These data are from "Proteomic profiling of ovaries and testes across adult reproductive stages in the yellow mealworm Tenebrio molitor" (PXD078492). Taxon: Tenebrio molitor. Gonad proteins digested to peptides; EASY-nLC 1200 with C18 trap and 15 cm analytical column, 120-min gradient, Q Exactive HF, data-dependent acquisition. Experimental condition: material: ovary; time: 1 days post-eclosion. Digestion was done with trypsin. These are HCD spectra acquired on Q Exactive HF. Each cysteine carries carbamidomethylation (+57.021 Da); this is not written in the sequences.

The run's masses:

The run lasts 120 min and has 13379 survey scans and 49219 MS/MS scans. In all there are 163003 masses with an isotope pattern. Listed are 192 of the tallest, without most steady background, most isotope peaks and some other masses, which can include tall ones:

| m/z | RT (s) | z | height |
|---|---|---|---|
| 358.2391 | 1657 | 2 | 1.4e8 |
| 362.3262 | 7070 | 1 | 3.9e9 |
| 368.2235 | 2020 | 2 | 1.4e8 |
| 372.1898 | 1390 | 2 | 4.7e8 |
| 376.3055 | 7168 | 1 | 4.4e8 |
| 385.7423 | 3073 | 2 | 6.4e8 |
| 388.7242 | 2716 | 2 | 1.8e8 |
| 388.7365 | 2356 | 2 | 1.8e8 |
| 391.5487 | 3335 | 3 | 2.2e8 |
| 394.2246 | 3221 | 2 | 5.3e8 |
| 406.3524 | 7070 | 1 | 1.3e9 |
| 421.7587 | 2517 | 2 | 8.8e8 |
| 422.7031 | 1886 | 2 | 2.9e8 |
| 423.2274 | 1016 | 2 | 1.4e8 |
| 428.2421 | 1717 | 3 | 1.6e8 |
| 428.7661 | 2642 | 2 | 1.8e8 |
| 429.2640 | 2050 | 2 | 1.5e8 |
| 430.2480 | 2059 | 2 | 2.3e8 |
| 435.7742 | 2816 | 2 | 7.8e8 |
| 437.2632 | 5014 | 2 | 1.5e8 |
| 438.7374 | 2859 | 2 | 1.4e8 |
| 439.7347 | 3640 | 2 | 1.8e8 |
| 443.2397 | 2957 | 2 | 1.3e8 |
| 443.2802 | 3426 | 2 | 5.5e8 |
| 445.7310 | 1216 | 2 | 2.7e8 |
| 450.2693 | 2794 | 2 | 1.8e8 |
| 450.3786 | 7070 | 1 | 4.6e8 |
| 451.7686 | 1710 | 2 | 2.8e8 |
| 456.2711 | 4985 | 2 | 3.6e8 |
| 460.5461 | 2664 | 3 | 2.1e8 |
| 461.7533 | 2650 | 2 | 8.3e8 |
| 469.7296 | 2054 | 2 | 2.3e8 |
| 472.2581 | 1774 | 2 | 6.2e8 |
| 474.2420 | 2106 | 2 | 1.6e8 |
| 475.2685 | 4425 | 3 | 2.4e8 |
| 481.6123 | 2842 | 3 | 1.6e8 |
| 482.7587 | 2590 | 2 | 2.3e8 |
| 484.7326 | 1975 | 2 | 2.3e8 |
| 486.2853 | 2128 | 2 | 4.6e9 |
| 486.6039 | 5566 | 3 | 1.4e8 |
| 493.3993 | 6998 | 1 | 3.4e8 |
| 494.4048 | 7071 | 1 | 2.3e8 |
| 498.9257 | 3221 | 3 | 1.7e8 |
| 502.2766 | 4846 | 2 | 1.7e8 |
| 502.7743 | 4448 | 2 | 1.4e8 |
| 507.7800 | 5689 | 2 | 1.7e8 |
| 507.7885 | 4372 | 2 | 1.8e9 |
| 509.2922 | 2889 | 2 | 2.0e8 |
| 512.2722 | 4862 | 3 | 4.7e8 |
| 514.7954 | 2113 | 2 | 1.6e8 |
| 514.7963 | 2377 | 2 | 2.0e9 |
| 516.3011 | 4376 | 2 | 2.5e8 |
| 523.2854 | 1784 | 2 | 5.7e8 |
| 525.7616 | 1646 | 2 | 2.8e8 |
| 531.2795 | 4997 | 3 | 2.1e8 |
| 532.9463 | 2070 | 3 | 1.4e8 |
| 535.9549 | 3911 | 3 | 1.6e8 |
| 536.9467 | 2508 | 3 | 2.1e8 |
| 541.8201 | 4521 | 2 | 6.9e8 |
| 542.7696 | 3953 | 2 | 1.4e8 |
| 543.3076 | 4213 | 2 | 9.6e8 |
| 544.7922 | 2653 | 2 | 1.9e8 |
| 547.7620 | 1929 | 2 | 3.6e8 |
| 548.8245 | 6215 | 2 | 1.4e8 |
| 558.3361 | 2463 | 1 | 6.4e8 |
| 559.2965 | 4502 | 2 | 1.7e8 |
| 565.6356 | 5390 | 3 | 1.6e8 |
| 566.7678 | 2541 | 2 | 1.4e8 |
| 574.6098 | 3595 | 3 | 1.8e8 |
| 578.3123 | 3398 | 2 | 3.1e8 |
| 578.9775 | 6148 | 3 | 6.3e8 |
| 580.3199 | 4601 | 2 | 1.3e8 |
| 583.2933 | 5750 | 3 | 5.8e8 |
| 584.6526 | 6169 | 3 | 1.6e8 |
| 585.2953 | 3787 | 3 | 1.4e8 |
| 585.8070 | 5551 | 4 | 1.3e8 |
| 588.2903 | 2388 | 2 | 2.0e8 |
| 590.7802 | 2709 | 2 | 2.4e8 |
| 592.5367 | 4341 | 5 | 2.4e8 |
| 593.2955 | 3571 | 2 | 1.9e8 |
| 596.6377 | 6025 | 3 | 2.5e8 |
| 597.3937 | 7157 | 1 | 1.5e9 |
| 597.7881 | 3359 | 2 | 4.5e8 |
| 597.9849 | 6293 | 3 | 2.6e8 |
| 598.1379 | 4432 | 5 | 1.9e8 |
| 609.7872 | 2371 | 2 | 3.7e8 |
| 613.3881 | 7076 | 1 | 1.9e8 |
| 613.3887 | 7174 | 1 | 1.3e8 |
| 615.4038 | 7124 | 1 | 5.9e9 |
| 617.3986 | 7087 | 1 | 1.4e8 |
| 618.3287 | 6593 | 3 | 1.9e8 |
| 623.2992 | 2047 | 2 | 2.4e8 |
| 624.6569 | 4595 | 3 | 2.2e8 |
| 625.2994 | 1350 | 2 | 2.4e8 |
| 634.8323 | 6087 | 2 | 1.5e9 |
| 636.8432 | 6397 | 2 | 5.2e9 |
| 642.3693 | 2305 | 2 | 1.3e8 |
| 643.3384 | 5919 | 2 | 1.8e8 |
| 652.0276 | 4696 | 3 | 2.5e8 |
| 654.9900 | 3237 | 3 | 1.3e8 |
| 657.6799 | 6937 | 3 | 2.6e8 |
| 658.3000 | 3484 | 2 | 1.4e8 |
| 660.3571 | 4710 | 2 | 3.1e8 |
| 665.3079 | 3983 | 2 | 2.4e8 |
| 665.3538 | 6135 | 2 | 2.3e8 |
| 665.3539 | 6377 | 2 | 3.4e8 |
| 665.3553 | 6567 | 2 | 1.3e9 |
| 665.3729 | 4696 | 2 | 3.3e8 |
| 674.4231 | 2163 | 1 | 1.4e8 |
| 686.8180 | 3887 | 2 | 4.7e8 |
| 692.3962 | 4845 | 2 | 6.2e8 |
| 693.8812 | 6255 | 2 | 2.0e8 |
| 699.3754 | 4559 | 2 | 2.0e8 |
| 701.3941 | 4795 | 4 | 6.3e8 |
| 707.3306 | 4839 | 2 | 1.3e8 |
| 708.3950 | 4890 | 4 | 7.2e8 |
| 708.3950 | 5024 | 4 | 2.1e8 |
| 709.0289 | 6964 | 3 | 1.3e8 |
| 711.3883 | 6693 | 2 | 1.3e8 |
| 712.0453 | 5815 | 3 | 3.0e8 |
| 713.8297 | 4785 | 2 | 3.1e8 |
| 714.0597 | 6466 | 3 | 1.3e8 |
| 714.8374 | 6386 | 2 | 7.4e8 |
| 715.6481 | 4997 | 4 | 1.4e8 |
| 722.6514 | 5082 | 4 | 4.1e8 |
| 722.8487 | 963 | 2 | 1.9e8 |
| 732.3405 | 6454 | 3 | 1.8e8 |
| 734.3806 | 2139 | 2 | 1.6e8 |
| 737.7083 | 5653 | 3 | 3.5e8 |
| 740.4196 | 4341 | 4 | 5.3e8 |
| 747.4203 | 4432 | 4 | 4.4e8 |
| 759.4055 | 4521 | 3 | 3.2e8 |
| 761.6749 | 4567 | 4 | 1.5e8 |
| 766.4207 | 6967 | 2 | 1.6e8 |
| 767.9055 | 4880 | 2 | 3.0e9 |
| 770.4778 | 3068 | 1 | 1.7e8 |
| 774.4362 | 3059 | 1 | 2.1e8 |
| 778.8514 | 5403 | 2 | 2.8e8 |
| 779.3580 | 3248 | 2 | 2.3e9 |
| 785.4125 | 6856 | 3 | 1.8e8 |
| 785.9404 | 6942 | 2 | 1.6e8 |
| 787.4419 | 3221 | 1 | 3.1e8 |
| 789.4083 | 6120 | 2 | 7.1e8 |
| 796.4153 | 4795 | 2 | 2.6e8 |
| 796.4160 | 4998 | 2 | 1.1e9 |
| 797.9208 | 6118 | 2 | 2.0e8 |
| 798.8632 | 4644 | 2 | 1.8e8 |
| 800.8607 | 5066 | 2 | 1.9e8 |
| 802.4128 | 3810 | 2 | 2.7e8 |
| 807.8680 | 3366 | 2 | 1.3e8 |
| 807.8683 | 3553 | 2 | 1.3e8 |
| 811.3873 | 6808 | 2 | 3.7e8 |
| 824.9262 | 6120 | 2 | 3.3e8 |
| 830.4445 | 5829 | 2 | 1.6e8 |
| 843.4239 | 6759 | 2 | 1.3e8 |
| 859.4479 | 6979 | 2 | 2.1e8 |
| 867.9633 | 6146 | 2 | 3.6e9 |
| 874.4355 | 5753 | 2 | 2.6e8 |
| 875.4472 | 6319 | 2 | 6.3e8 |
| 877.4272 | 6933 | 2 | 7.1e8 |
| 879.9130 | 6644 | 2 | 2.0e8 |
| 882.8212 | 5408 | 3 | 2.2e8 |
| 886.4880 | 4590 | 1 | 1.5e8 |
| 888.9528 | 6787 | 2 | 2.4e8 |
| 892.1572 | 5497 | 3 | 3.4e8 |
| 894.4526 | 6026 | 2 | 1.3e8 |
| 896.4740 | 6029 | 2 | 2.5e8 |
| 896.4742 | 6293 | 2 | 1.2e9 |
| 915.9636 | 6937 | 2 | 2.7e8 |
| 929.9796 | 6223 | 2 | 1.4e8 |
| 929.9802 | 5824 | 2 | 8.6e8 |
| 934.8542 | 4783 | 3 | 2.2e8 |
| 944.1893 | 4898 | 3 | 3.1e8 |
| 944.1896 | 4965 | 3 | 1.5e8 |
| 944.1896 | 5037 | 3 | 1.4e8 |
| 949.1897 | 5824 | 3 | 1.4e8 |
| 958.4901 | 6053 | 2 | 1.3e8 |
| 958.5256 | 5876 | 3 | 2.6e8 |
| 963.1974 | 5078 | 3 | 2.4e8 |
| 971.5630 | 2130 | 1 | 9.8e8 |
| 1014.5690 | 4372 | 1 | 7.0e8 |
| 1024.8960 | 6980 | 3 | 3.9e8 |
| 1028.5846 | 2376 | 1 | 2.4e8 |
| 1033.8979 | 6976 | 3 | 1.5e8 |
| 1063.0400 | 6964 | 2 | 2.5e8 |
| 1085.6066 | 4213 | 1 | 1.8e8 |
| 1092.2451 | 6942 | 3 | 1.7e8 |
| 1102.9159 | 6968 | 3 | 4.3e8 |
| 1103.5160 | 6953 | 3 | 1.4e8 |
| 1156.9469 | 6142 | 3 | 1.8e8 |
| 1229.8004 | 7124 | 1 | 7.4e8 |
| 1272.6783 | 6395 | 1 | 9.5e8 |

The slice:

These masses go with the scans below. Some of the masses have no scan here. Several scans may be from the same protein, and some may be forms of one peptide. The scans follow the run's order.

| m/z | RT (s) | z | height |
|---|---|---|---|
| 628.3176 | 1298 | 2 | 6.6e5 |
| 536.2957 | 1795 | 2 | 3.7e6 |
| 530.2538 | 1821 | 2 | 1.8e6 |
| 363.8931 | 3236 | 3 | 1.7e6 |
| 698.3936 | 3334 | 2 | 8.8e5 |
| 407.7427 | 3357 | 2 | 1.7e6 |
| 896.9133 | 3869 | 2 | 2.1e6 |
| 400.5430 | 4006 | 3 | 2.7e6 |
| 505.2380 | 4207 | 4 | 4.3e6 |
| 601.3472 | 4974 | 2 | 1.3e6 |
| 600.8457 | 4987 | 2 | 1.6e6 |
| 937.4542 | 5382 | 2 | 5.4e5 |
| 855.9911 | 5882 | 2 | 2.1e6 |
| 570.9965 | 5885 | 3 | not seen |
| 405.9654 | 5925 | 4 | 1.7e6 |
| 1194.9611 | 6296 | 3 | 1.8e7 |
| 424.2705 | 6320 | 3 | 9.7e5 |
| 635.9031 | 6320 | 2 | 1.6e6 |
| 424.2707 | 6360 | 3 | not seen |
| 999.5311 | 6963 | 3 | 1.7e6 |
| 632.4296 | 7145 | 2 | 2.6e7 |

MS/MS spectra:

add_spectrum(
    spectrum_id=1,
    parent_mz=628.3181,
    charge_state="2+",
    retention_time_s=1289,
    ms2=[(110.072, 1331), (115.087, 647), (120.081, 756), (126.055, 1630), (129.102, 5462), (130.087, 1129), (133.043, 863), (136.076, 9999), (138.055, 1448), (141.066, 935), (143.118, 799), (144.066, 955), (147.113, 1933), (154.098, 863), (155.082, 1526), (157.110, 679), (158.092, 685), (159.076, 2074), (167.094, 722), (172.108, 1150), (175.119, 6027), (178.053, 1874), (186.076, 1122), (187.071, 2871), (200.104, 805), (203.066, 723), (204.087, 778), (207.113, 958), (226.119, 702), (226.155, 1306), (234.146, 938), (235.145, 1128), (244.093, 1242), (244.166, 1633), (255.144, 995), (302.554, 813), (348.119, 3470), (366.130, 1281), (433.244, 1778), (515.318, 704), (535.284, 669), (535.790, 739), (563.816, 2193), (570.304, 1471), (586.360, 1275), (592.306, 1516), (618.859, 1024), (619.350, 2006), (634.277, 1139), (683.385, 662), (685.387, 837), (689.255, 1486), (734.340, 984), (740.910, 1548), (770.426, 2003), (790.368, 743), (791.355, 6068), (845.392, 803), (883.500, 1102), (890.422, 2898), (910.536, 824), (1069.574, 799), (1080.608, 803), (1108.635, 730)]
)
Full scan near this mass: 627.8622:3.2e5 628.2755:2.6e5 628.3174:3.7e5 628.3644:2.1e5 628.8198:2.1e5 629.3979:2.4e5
Proposed sequence: GEGELSLHTANK [very strong, 99%]
Interpreted peaks: {"y1-H2O": 129.10, "b2": 187.07, "a2": 159.08, "y7": 770.43, "y1": 147.11, "y4": 433.24, "y5": 570.30, "imm(H)": 110.07, "b3": 244.09, "y1-NH3": 130.09, "y8": 883.50, "y10": 1069.57, "y10²⁺ isotope": 535.79, "y10²⁺": 535.28, "y6": 683.39}

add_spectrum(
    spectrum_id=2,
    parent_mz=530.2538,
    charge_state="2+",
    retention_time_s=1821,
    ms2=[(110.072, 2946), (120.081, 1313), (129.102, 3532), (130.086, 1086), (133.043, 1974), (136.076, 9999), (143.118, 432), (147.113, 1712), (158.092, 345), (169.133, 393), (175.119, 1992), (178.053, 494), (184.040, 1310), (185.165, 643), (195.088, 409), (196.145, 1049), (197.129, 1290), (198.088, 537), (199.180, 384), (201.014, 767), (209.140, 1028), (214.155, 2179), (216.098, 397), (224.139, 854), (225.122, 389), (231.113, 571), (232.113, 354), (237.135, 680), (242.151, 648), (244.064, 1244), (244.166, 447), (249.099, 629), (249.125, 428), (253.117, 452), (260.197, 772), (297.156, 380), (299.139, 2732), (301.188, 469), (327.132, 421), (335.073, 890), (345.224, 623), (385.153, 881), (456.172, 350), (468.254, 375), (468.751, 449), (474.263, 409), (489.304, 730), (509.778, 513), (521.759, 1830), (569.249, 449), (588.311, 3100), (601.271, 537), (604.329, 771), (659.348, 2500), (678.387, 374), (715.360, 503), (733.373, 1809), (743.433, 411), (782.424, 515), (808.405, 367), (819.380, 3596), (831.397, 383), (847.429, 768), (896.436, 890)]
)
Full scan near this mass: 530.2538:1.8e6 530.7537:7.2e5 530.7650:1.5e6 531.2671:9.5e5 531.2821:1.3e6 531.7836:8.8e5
Proposed sequence: YYEDTQLK [very strong, 99%]
Interpreted peaks: {"imm(Y)": 136.08, "y1-H2O": 129.10, "a2": 299.14, "y6": 733.37, "y1": 147.11, "y1-NH3": 130.09, "y7": 896.44, "y2": 260.20, "y5": 604.33, "y4": 489.30, "y6-H2O": 715.36, "b2": 327.13, "b3": 456.17}
Likely interfering peptide: QLCAGGELGR/2 at m/z 530.76, with y1 175.12, b2 242.15, y3 345.22, y6 588.31, y7 659.35, y8 819.38

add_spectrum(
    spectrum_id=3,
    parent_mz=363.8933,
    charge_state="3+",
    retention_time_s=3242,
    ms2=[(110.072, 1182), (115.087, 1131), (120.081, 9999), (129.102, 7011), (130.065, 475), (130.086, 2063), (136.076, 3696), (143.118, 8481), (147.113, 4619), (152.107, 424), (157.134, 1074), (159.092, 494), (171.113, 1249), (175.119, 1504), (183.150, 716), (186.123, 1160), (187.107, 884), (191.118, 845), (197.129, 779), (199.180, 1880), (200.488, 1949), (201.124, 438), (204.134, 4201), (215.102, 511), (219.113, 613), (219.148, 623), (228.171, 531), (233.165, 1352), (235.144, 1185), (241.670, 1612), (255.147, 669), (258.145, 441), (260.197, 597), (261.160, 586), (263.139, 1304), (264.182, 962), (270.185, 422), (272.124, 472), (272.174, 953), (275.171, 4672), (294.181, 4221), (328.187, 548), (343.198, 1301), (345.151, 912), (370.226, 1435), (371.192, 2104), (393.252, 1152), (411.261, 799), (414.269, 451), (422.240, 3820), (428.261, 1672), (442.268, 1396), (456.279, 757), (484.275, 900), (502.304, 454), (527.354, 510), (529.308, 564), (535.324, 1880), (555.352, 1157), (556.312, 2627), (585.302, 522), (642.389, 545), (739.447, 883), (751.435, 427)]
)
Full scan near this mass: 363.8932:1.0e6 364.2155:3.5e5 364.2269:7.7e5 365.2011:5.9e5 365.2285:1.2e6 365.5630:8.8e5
Proposed sequence: VKDVILFAGK [very strong, 99%]
Interpreted peaks: {"imm(F)": 120.08, "y1-H2O": 129.10, "y3": 275.17, "y1": 147.11, "y2": 204.13, "y4": 422.24, "y1-NH3": 130.09, "y5": 535.32, "b4": 442.27, "b3": 343.20, "y2-H2O": 186.12, "b5": 555.35, "y2-NH3": 187.11, "int. KDVI": 456.28, "int. DVI": 328.19, "b2": 228.17, "a5": 527.35, "a4": 414.27, "y3-NH3": 258.15}

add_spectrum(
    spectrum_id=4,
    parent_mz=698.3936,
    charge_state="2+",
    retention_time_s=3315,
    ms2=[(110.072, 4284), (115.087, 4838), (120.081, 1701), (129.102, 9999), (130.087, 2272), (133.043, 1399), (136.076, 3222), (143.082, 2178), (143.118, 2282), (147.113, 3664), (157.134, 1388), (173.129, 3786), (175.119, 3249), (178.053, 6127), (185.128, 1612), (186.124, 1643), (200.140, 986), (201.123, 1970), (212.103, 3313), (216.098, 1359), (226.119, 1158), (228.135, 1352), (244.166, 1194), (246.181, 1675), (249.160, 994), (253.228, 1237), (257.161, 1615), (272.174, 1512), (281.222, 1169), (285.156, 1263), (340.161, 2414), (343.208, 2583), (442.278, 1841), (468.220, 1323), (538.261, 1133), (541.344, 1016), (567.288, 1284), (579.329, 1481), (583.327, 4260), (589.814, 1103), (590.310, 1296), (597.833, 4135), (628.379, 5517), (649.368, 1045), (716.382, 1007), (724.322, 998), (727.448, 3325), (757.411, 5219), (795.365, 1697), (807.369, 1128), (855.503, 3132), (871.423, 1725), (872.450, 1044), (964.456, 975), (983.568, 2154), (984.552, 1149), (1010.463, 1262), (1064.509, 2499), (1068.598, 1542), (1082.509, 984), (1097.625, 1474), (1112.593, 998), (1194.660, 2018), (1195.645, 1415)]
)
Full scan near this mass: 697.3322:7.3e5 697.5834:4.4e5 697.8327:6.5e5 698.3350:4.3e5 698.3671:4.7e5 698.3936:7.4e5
Proposed sequence: SIPNQQVSVVAPR at M+1 [very strong, 99%]
Interpreted peaks: {"y6": 628.38, "y11²⁺": 597.83, "a2": 173.13, "y7": 727.45, "y1": 175.12, "y8": 855.50, "y3": 343.21, "int. PNQ": 340.16, "y9": 983.57, "y11": 1194.66, "b2": 201.12, "y4": 442.28, "y2": 272.17, "int. PNQQ": 468.22, "int. PNQQV": 567.29, "y5": 541.34}

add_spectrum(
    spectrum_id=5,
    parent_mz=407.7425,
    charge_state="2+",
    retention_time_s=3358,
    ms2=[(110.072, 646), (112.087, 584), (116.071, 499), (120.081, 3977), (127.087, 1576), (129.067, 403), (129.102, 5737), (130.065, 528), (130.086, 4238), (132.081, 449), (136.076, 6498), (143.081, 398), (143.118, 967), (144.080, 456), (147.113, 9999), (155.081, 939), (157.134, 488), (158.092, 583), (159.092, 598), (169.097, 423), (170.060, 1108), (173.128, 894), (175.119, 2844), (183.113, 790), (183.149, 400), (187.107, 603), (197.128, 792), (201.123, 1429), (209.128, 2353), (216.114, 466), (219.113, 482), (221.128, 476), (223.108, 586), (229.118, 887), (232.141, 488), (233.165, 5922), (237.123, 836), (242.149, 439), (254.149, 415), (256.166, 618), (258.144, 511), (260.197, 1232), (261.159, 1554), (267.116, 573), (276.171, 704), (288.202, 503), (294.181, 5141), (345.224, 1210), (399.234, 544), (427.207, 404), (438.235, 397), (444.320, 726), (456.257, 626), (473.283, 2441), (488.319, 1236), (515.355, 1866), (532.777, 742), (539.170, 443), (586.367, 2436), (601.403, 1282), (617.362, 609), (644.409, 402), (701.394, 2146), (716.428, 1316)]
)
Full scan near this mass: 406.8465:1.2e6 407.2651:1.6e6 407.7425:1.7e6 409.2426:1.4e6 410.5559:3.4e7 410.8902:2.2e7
Proposed sequence: LDIQLGR [strong, 95%]
Interpreted peaks: {"y1": 175.12, "y4": 473.28, "y5": 586.37, "y6": 701.39, "a2": 201.12, "y3": 345.22, "b2": 229.12, "y4-NH3": 456.26, "imm(R-NH3)": 112.09, "y1-NH3": 158.09, "prec-NH3²⁺": 399.23, "y2": 232.14}

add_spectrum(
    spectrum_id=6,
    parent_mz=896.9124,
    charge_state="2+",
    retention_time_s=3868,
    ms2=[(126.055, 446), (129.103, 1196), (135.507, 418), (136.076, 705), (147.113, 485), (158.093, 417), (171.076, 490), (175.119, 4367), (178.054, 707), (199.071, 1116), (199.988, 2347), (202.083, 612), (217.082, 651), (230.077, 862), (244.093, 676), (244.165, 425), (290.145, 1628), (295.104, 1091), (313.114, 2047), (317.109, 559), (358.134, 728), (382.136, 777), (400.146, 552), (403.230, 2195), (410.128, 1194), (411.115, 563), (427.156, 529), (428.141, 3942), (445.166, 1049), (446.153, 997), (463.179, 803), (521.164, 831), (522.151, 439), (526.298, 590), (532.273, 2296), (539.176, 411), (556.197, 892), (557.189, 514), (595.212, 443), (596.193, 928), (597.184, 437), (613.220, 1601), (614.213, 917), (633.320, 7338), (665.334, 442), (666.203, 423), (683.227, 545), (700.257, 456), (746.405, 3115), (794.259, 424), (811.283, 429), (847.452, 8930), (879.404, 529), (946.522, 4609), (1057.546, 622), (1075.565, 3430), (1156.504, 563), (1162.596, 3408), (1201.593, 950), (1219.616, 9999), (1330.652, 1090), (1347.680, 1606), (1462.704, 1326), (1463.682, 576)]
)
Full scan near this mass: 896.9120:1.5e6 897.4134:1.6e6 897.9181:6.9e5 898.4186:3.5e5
Proposed sequence: ESNDQGSEVTITEIDR [very strong, 99%]
Interpreted peaks: {"y11": 1219.62, "y7": 847.45, "y5": 633.32, "y8": 946.52, "y1": 175.12, "b4-H2O": 428.14, "y9": 1075.57, "y10": 1162.60, "y6": 746.41, "y4": 532.27, "y3": 403.23, "b3-H2O": 313.11, "y2": 290.15, "y12": 1347.68, "b6-H2O": 613.22, "y13": 1462.70, "b2-H2O": 199.07, "y12-NH3": 1330.65, "int. SNDQ": 445.17, "b4": 446.15, "b5-H2O": 556.20, "int. ND": 230.08, "int. NDQ": 358.13, "int. DQ": 244.09, "b2": 217.08, "y9-H2O": 1057.55, "int. SN": 202.08, "int. SND": 317.11, "b5-NH3": 557.19, "b7-H2O": 700.26, "y12-H2O²⁺": 665.33, "y1-NH3": 158.09}

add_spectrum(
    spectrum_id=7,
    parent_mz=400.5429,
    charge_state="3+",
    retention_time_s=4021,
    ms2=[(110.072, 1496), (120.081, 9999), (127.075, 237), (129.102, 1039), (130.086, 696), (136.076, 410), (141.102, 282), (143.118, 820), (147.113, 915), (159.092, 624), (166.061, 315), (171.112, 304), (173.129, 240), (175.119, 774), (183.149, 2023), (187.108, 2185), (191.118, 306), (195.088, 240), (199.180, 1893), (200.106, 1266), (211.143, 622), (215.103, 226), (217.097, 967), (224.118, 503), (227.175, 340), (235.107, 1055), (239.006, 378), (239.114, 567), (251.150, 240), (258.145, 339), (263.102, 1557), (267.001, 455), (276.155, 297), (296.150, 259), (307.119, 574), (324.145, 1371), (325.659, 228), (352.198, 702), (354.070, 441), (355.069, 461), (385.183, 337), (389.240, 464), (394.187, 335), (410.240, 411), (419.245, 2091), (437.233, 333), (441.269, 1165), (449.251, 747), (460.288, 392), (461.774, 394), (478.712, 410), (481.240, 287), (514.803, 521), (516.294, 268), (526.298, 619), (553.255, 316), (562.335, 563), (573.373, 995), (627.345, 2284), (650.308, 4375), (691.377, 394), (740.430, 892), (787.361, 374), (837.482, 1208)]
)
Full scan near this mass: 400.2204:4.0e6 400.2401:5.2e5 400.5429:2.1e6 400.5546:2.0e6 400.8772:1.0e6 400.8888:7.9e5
Proposed sequence: LIWHPACFR [very strong, 98%]
Interpreted peaks: {"imm(F)": 120.08, "y5": 650.31, "a2": 199.18, "imm(H)": 110.07, "y1": 175.12, "imm(W)": 159.09, "y7-NH3²⁺": 478.71, "y6": 787.36, "b2": 227.18, "y6²⁺": 394.19, "y4": 553.26, "y5²⁺": 325.66}

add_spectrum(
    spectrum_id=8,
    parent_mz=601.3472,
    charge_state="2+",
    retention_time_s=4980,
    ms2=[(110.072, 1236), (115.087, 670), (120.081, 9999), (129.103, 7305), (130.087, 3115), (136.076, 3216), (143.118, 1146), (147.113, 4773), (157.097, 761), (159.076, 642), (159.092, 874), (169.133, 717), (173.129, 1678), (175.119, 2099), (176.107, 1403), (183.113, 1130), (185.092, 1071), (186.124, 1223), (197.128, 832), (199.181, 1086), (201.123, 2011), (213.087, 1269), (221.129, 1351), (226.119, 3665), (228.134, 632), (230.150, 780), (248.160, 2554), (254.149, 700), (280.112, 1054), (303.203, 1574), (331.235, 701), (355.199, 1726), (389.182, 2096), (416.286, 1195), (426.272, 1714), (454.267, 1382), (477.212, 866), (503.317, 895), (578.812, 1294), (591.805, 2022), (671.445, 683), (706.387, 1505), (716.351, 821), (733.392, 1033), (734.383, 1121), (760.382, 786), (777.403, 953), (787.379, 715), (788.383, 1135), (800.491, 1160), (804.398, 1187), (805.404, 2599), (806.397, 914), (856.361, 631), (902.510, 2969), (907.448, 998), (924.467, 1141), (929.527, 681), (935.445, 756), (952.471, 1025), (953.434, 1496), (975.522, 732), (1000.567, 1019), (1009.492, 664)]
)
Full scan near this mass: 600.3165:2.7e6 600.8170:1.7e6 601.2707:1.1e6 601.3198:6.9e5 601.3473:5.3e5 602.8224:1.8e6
Proposed sequence: LSAEEINILAK at M+1 [very strong, 99%]
Interpreted peaks: {"y1-H2O": 129.10, "y1": 147.11, "y1-NH3": 130.09, "b2": 201.12, "a2": 173.13, "y7": 800.49, "b2-H2O": 183.11, "y9": 1000.57, "y3": 331.24, "b3-H2O": 254.15, "y6": 671.45, "y8": 929.53}

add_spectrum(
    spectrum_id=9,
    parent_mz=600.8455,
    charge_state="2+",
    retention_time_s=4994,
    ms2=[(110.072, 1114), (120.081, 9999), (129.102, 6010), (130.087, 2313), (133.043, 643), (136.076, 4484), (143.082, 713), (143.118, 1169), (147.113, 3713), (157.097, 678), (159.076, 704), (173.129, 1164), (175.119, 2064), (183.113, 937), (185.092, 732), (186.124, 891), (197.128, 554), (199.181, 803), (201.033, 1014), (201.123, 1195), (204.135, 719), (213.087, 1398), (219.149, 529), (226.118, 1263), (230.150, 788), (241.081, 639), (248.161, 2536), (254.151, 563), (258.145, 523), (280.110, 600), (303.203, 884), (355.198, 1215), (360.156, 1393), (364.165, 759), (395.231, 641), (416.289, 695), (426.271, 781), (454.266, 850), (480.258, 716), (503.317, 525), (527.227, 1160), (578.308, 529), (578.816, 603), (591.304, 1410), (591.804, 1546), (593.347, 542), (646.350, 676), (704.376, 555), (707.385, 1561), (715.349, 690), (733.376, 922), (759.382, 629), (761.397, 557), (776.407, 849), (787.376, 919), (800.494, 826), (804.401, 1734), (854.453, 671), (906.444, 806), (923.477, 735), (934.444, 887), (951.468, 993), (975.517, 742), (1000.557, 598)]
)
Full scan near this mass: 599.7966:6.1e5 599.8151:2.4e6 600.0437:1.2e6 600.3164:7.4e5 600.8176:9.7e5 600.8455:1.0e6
Proposed sequence: LSAEEINILAK [strong, 90%]
Interpreted peaks: {"y1-H2O": 129.10, "y1": 147.11, "y1-NH3": 130.09, "b2": 201.12, "a2": 173.13, "b2-H2O": 183.11, "y7": 800.49, "y9": 1000.56, "b3-H2O": 254.15}

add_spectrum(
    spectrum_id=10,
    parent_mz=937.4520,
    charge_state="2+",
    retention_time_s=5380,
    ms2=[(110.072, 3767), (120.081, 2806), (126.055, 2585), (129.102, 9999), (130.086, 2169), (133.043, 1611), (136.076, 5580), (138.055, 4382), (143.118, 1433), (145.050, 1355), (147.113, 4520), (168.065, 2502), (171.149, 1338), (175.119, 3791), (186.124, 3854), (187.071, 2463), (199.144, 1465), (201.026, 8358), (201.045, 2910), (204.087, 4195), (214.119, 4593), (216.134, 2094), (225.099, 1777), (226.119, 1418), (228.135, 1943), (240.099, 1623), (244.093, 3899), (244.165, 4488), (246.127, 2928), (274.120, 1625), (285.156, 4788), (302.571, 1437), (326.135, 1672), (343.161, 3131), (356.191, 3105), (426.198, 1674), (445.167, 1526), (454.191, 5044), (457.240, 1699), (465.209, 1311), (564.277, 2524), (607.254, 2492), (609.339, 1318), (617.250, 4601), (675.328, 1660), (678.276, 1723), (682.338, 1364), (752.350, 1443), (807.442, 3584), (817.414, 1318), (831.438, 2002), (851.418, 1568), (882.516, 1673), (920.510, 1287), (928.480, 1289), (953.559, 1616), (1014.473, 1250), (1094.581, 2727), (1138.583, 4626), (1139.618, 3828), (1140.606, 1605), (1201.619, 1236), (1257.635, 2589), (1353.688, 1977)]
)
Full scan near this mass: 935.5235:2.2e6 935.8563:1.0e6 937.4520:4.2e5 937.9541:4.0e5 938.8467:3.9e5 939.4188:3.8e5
Proposed sequence: (pyro)-QVDQYYSSLPTHEVPK [very strong, 99%]
Interpreted peaks: {"y1-H2O": 129.10, "imm(Y)": 136.08, "b4": 454.19, "b5": 617.25, "y1": 147.11, "y2": 244.17, "imm(H)": 110.07, "y7": 807.44, "int. VDQ": 343.16, "y10": 1094.58, "y11": 1257.64, "int. PTHEV": 564.28, "y1-NH3": 130.09, "a4": 426.20, "b3": 326.14, "y5": 609.34, "int. PTHE": 465.21, "y8": 920.51}

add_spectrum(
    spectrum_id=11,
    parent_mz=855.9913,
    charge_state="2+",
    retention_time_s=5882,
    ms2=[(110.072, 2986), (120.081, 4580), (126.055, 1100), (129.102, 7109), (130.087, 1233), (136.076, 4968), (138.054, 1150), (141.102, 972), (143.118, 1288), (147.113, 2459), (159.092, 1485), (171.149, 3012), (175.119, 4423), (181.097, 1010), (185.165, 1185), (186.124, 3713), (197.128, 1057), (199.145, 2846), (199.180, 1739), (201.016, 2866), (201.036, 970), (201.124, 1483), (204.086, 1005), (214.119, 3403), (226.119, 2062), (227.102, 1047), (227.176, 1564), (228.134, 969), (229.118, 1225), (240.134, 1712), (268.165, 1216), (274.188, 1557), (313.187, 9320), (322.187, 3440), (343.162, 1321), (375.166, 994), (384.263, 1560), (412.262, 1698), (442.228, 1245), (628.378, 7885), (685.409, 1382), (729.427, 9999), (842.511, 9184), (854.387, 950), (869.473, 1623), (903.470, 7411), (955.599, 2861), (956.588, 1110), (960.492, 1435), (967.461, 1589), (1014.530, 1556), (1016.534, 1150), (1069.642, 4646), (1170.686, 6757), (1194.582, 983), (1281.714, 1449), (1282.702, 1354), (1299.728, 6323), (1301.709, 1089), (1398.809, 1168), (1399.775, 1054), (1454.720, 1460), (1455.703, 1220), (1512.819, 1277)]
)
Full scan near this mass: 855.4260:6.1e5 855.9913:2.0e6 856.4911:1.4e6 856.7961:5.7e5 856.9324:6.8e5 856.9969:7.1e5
Proposed sequence: VVNVETNLITPSGIVR [very strong, 99%]
Interpreted peaks: {"y7": 729.43, "b3": 313.19, "y8": 842.51, "y6": 628.38, "y11": 1170.69, "y12": 1299.73, "y10": 1069.64, "y1": 175.12, "int. VN-CO": 186.12, "int. VN": 214.12, "a2": 171.15, "y9": 955.60, "b2": 199.15, "int. LI-CO": 199.18, "b8": 869.47, "int. LI": 227.18, "y2": 274.19, "int. VE-CO": 201.12, "y12-H2O": 1281.71, "y12-NH3": 1282.70, "int. NVE": 343.16, "int. VNVE": 442.23, "int. VE": 229.12, "y13": 1398.81, "int. NL": 228.13}

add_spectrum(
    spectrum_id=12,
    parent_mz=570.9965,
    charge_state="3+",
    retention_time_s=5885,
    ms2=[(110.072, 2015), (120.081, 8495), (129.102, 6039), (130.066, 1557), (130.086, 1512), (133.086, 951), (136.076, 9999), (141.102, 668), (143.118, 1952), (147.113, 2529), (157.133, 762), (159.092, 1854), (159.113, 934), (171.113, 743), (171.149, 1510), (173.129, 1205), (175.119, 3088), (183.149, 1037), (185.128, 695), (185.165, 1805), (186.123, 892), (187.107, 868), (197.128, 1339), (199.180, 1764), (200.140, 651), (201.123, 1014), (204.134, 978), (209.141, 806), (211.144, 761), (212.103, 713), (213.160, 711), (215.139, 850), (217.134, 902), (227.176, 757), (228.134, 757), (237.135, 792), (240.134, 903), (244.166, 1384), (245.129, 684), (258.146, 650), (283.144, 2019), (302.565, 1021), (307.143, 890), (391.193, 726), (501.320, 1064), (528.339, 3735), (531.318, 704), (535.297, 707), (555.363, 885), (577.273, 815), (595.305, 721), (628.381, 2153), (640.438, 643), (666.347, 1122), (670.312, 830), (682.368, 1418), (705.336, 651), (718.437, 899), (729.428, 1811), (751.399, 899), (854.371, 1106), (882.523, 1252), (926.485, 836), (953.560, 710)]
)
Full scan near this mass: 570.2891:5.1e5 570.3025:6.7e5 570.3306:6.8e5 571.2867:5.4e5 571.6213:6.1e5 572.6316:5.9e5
The same neutral mass as scan 11, in a different charge state and at about the same time. The peaks in common include that scan's y1, y6 and y7.
Proposed sequence: VVNVETNLITPSGIVR [strong, 90%]
Interpreted peaks: {"y1": 175.12, "y6": 628.38, "y7": 729.43, "a2": 171.15, "y5": 531.32}

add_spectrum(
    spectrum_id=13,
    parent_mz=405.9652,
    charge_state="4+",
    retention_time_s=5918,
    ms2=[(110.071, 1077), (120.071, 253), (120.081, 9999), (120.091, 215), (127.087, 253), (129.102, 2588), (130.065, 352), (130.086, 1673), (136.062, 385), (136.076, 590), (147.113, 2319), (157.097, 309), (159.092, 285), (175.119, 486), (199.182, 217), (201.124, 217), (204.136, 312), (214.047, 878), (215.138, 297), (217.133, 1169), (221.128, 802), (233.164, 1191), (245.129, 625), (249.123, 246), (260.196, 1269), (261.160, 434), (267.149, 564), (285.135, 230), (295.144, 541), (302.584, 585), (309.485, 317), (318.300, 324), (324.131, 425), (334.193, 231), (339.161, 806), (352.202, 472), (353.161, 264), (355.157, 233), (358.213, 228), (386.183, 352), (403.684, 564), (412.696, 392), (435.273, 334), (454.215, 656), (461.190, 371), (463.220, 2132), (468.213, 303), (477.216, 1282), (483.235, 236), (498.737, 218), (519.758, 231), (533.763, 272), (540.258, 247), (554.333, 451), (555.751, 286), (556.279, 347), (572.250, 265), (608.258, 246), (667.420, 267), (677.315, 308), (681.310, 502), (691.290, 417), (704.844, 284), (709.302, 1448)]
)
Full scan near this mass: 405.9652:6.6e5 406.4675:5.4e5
Proposed sequence: TFHADHPFIFFIK at M+1 [very strong, 99%]
Interpreted peaks: {"imm(F)": 120.08, "y1-H2O": 129.10, "y1": 147.11, "y1-NH3": 130.09, "b6": 709.30, "b8²⁺": 477.22, "y2": 260.20, "int. FI-CO": 233.16, "int. PF-CO": 217.13, "imm(H)": 110.07, "a2": 221.13, "b11³⁺": 454.22, "int. PF": 245.13, "b7²⁺": 403.68, "int. FF-CO": 267.15, "int. FF": 295.14, "a6": 681.31, "y4": 554.33, "int. FI": 261.16, "int. HAD": 324.13, "b6-H2O": 691.29, "int. HADH": 461.19, "b3": 386.18, "y3²⁺": 204.14, "b8-H2O²⁺": 468.21, "b9²⁺": 533.76, "y5": 667.42, "b5": 572.25, "b2": 249.12, "b6²⁺": 355.16, "int. FH": 285.14, "int. PFI": 358.21}

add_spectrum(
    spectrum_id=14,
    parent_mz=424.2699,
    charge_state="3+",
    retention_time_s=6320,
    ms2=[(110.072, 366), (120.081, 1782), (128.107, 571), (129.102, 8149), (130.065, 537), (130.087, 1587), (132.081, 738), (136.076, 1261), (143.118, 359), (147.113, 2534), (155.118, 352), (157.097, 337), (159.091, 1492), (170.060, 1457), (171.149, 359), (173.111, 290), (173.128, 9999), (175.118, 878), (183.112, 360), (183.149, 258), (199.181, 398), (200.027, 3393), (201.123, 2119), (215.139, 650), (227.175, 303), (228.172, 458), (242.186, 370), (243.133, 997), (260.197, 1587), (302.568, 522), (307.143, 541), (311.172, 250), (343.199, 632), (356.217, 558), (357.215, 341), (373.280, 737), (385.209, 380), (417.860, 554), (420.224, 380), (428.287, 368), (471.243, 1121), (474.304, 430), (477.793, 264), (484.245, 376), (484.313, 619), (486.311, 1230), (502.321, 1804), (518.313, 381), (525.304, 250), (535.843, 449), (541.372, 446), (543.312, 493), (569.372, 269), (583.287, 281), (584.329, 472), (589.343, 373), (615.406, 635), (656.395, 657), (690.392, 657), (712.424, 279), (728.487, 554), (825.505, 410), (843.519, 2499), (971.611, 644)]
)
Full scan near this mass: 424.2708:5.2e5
Proposed sequence: TVVKDLLEILK [very strong, 99%]
Interpreted peaks: {"a2": 173.13, "y1-H2O": 129.10, "y1": 147.11, "y7": 843.52, "b2": 201.12, "y4": 502.32, "y1-NH3": 130.09, "y2": 260.20, "y8²⁺": 486.31, "int. DLLE": 471.24, "int. LE": 243.13, "y3": 373.28, "b6": 656.40, "int. LE-CO": 215.14, "y8": 971.61, "y5": 615.41, "int. VKD": 343.20, "y4-H2O": 484.31, "int. LLE": 356.22, "y6": 728.49, "b5": 543.31, "int. VK": 228.17, "y9²⁺": 535.84, "y7-H2O": 825.51, "int. LL-CO": 199.18, "y2-H2O": 242.19, "b4": 428.29, "b2-H2O": 183.11, "int. KDL": 357.22, "int. LL": 227.18, "y8-NH3²⁺": 477.79, "b5-H2O": 525.30}

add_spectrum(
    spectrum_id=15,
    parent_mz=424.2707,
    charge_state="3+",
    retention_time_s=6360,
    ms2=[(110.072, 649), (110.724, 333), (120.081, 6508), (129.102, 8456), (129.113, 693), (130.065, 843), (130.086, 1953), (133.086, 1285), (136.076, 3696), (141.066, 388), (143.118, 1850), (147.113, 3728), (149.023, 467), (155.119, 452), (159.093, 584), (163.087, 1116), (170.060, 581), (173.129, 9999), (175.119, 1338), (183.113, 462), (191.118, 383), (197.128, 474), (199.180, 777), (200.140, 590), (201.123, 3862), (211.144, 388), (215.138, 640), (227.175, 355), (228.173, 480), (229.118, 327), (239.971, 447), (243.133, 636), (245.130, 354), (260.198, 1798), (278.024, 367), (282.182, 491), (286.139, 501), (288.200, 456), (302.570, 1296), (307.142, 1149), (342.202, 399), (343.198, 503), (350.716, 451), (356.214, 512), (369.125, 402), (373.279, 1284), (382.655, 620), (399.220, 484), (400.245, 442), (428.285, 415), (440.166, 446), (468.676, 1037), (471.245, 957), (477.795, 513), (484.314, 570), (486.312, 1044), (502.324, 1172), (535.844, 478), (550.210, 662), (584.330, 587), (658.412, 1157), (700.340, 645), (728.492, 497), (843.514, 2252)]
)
The same precursor as scan 14. The peaks in common include that scan's y1, y2, y3, y4, y6, y7, y8²⁺ and y9²⁺.
Proposed sequence: TVVKDLLEILK [very strong, 99%]
Interpreted peaks: {"a2": 173.13, "y1-H2O": 129.10, "b2": 201.12, "y1": 147.11, "y7": 843.51, "y1-NH3": 130.09, "y2": 260.20, "y3": 373.28, "y4": 502.32, "y8²⁺": 486.31, "int. DLLE": 471.25, "y4-H2O": 484.31, "y8-NH3²⁺": 477.80, "int. VKD": 343.20, "y6": 728.49, "b3-H2O": 282.18, "y9²⁺": 535.84, "b2-H2O": 183.11, "b4": 428.29, "int. DLL": 342.20}

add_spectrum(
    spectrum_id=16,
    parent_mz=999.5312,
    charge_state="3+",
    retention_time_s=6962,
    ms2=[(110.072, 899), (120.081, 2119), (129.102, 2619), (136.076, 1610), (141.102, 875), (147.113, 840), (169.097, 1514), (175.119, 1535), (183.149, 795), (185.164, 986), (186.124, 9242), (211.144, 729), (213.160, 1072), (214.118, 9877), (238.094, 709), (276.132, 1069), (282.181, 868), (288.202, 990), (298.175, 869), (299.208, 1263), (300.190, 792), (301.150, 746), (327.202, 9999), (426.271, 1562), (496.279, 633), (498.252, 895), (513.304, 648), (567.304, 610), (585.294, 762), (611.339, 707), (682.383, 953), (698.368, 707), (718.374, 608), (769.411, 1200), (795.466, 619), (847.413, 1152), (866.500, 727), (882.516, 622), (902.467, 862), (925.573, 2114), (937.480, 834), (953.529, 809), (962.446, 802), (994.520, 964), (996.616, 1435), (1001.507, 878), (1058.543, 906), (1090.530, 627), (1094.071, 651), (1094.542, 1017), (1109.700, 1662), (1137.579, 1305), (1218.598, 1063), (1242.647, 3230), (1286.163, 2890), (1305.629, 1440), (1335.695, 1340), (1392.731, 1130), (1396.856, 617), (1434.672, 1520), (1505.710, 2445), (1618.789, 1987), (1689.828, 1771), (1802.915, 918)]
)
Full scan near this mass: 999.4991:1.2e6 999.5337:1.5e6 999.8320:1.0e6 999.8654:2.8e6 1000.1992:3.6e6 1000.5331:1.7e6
Proposed sequence: NVLVSPLSAELALALAESGAKDETAEEIR [very strong, 99%]
Interpreted peaks: {"b3": 327.20, "b2": 214.12, "a2": 186.12, "y24²⁺": 1242.65, "y25²⁺": 1286.16, "y14": 1505.71, "y15": 1618.79, "y16": 1689.83, "b4": 426.27, "y1": 175.12, "y13": 1434.67, "y12": 1305.63, "y26²⁺": 1335.70, "y22²⁺": 1137.58, "a3": 299.21, "y7": 847.41, "int. VL": 213.16, "y11": 1218.60, "y2": 288.20, "int. VL-CO": 185.16, "y17": 1802.92, "y20²⁺": 1058.54, "int. PLSAE": 498.25, "int. SPL": 298.18, "int. LVS-H2O": 282.18, "y18²⁺": 937.48, "y8": 962.45, "int. PL-CO": 183.15, "int. LVS": 300.19, "int. PL": 211.14, "int. PLSAEL": 611.34, "y21²⁺": 1094.07, "b5": 513.30, "b5-NH3": 496.28, "y9": 1090.53, "y6": 718.37}

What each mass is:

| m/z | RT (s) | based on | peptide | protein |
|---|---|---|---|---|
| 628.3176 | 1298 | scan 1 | GEGELSLHTANK | Uncharacterized protein (A0A8J6LGP4) |
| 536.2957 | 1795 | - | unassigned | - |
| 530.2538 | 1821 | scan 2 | YYEDTQLK | Uncharacterized protein (A0A8J6LGP4) |
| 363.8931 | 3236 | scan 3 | VKDVILFAGK | Uncharacterized protein (A0A8J6LGP4) |
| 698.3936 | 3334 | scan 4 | SIPNQQVSVVAPR at M+1 | Serine/arginine repetitive matrix protein 1 (A0A8J6HAK3) |
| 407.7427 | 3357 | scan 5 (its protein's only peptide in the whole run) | LDIQLGR | ZP domain-containing protein (A0A8J6HFH3) (rests on one peptide) |
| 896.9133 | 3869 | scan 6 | ESNDQGSEVTITEIDR | Serine/arginine repetitive matrix protein 1 (A0A8J6HAK3) |
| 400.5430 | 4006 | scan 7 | LIWHPACFR | Serine/arginine repetitive matrix protein 1 (A0A8J6HAK3) |
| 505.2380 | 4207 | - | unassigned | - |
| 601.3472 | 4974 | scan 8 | LSAEEINILAK at M+1 | Tropomodulin (A0A8J6HLL3) |
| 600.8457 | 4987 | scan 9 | LSAEEINILAK | Tropomodulin (A0A8J6HLL3) |
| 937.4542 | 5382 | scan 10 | (pyro)-QVDQYYSSLPTHEVPK | Serine/arginine repetitive matrix protein 1 (A0A8J6HAK3) |
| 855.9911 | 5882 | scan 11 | VVNVETNLITPSGIVR | Tropomodulin (A0A8J6HLL3) |
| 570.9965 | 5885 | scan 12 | VVNVETNLITPSGIVR | Tropomodulin (A0A8J6HLL3) |
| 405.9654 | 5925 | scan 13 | TFHADHPFIFFIK at M+1 | Uncharacterized protein (A0A8J6LGP4) |
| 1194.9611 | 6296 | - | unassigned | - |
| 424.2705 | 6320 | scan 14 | TVVKDLLEILK | Uncharacterized protein (A0A8J6LGP4) |
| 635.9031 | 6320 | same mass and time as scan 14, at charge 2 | TVVKDLLEILK | Uncharacterized protein (A0A8J6LGP4) |
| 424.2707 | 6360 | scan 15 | TVVKDLLEILK | Uncharacterized protein (A0A8J6LGP4) |
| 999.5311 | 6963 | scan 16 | NVLVSPLSAELALALAESGAKDETAEEIR | Uncharacterized protein (A0A8J6LGP4) |
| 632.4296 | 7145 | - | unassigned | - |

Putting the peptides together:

- Scans 1, 2, 3, 13, 14, 15 and 16: 6 peptides of Uncharacterized protein (GEV33_010326, A0A8J6LGP4). These scans cover residues 1097-1125, 1139-1161, 1277-1284 and 1414-1436 of its 1442 residues.
- Scans 4, 6, 7 and 10: 4 peptides of Serine/arginine repetitive matrix protein 1 (GEV33_011788, A0A8J6HAK3). These scans cover residues 1008-1023, 1093-1105, 1109-1117 and 1758-1773 of its 1784 residues.
- Scans 8, 9, 11 and 12: 2 peptides of Tropomodulin (GEV33_006239, A0A8J6HLL3). These scans cover residues 106-116 and 342-357 of its 406 residues.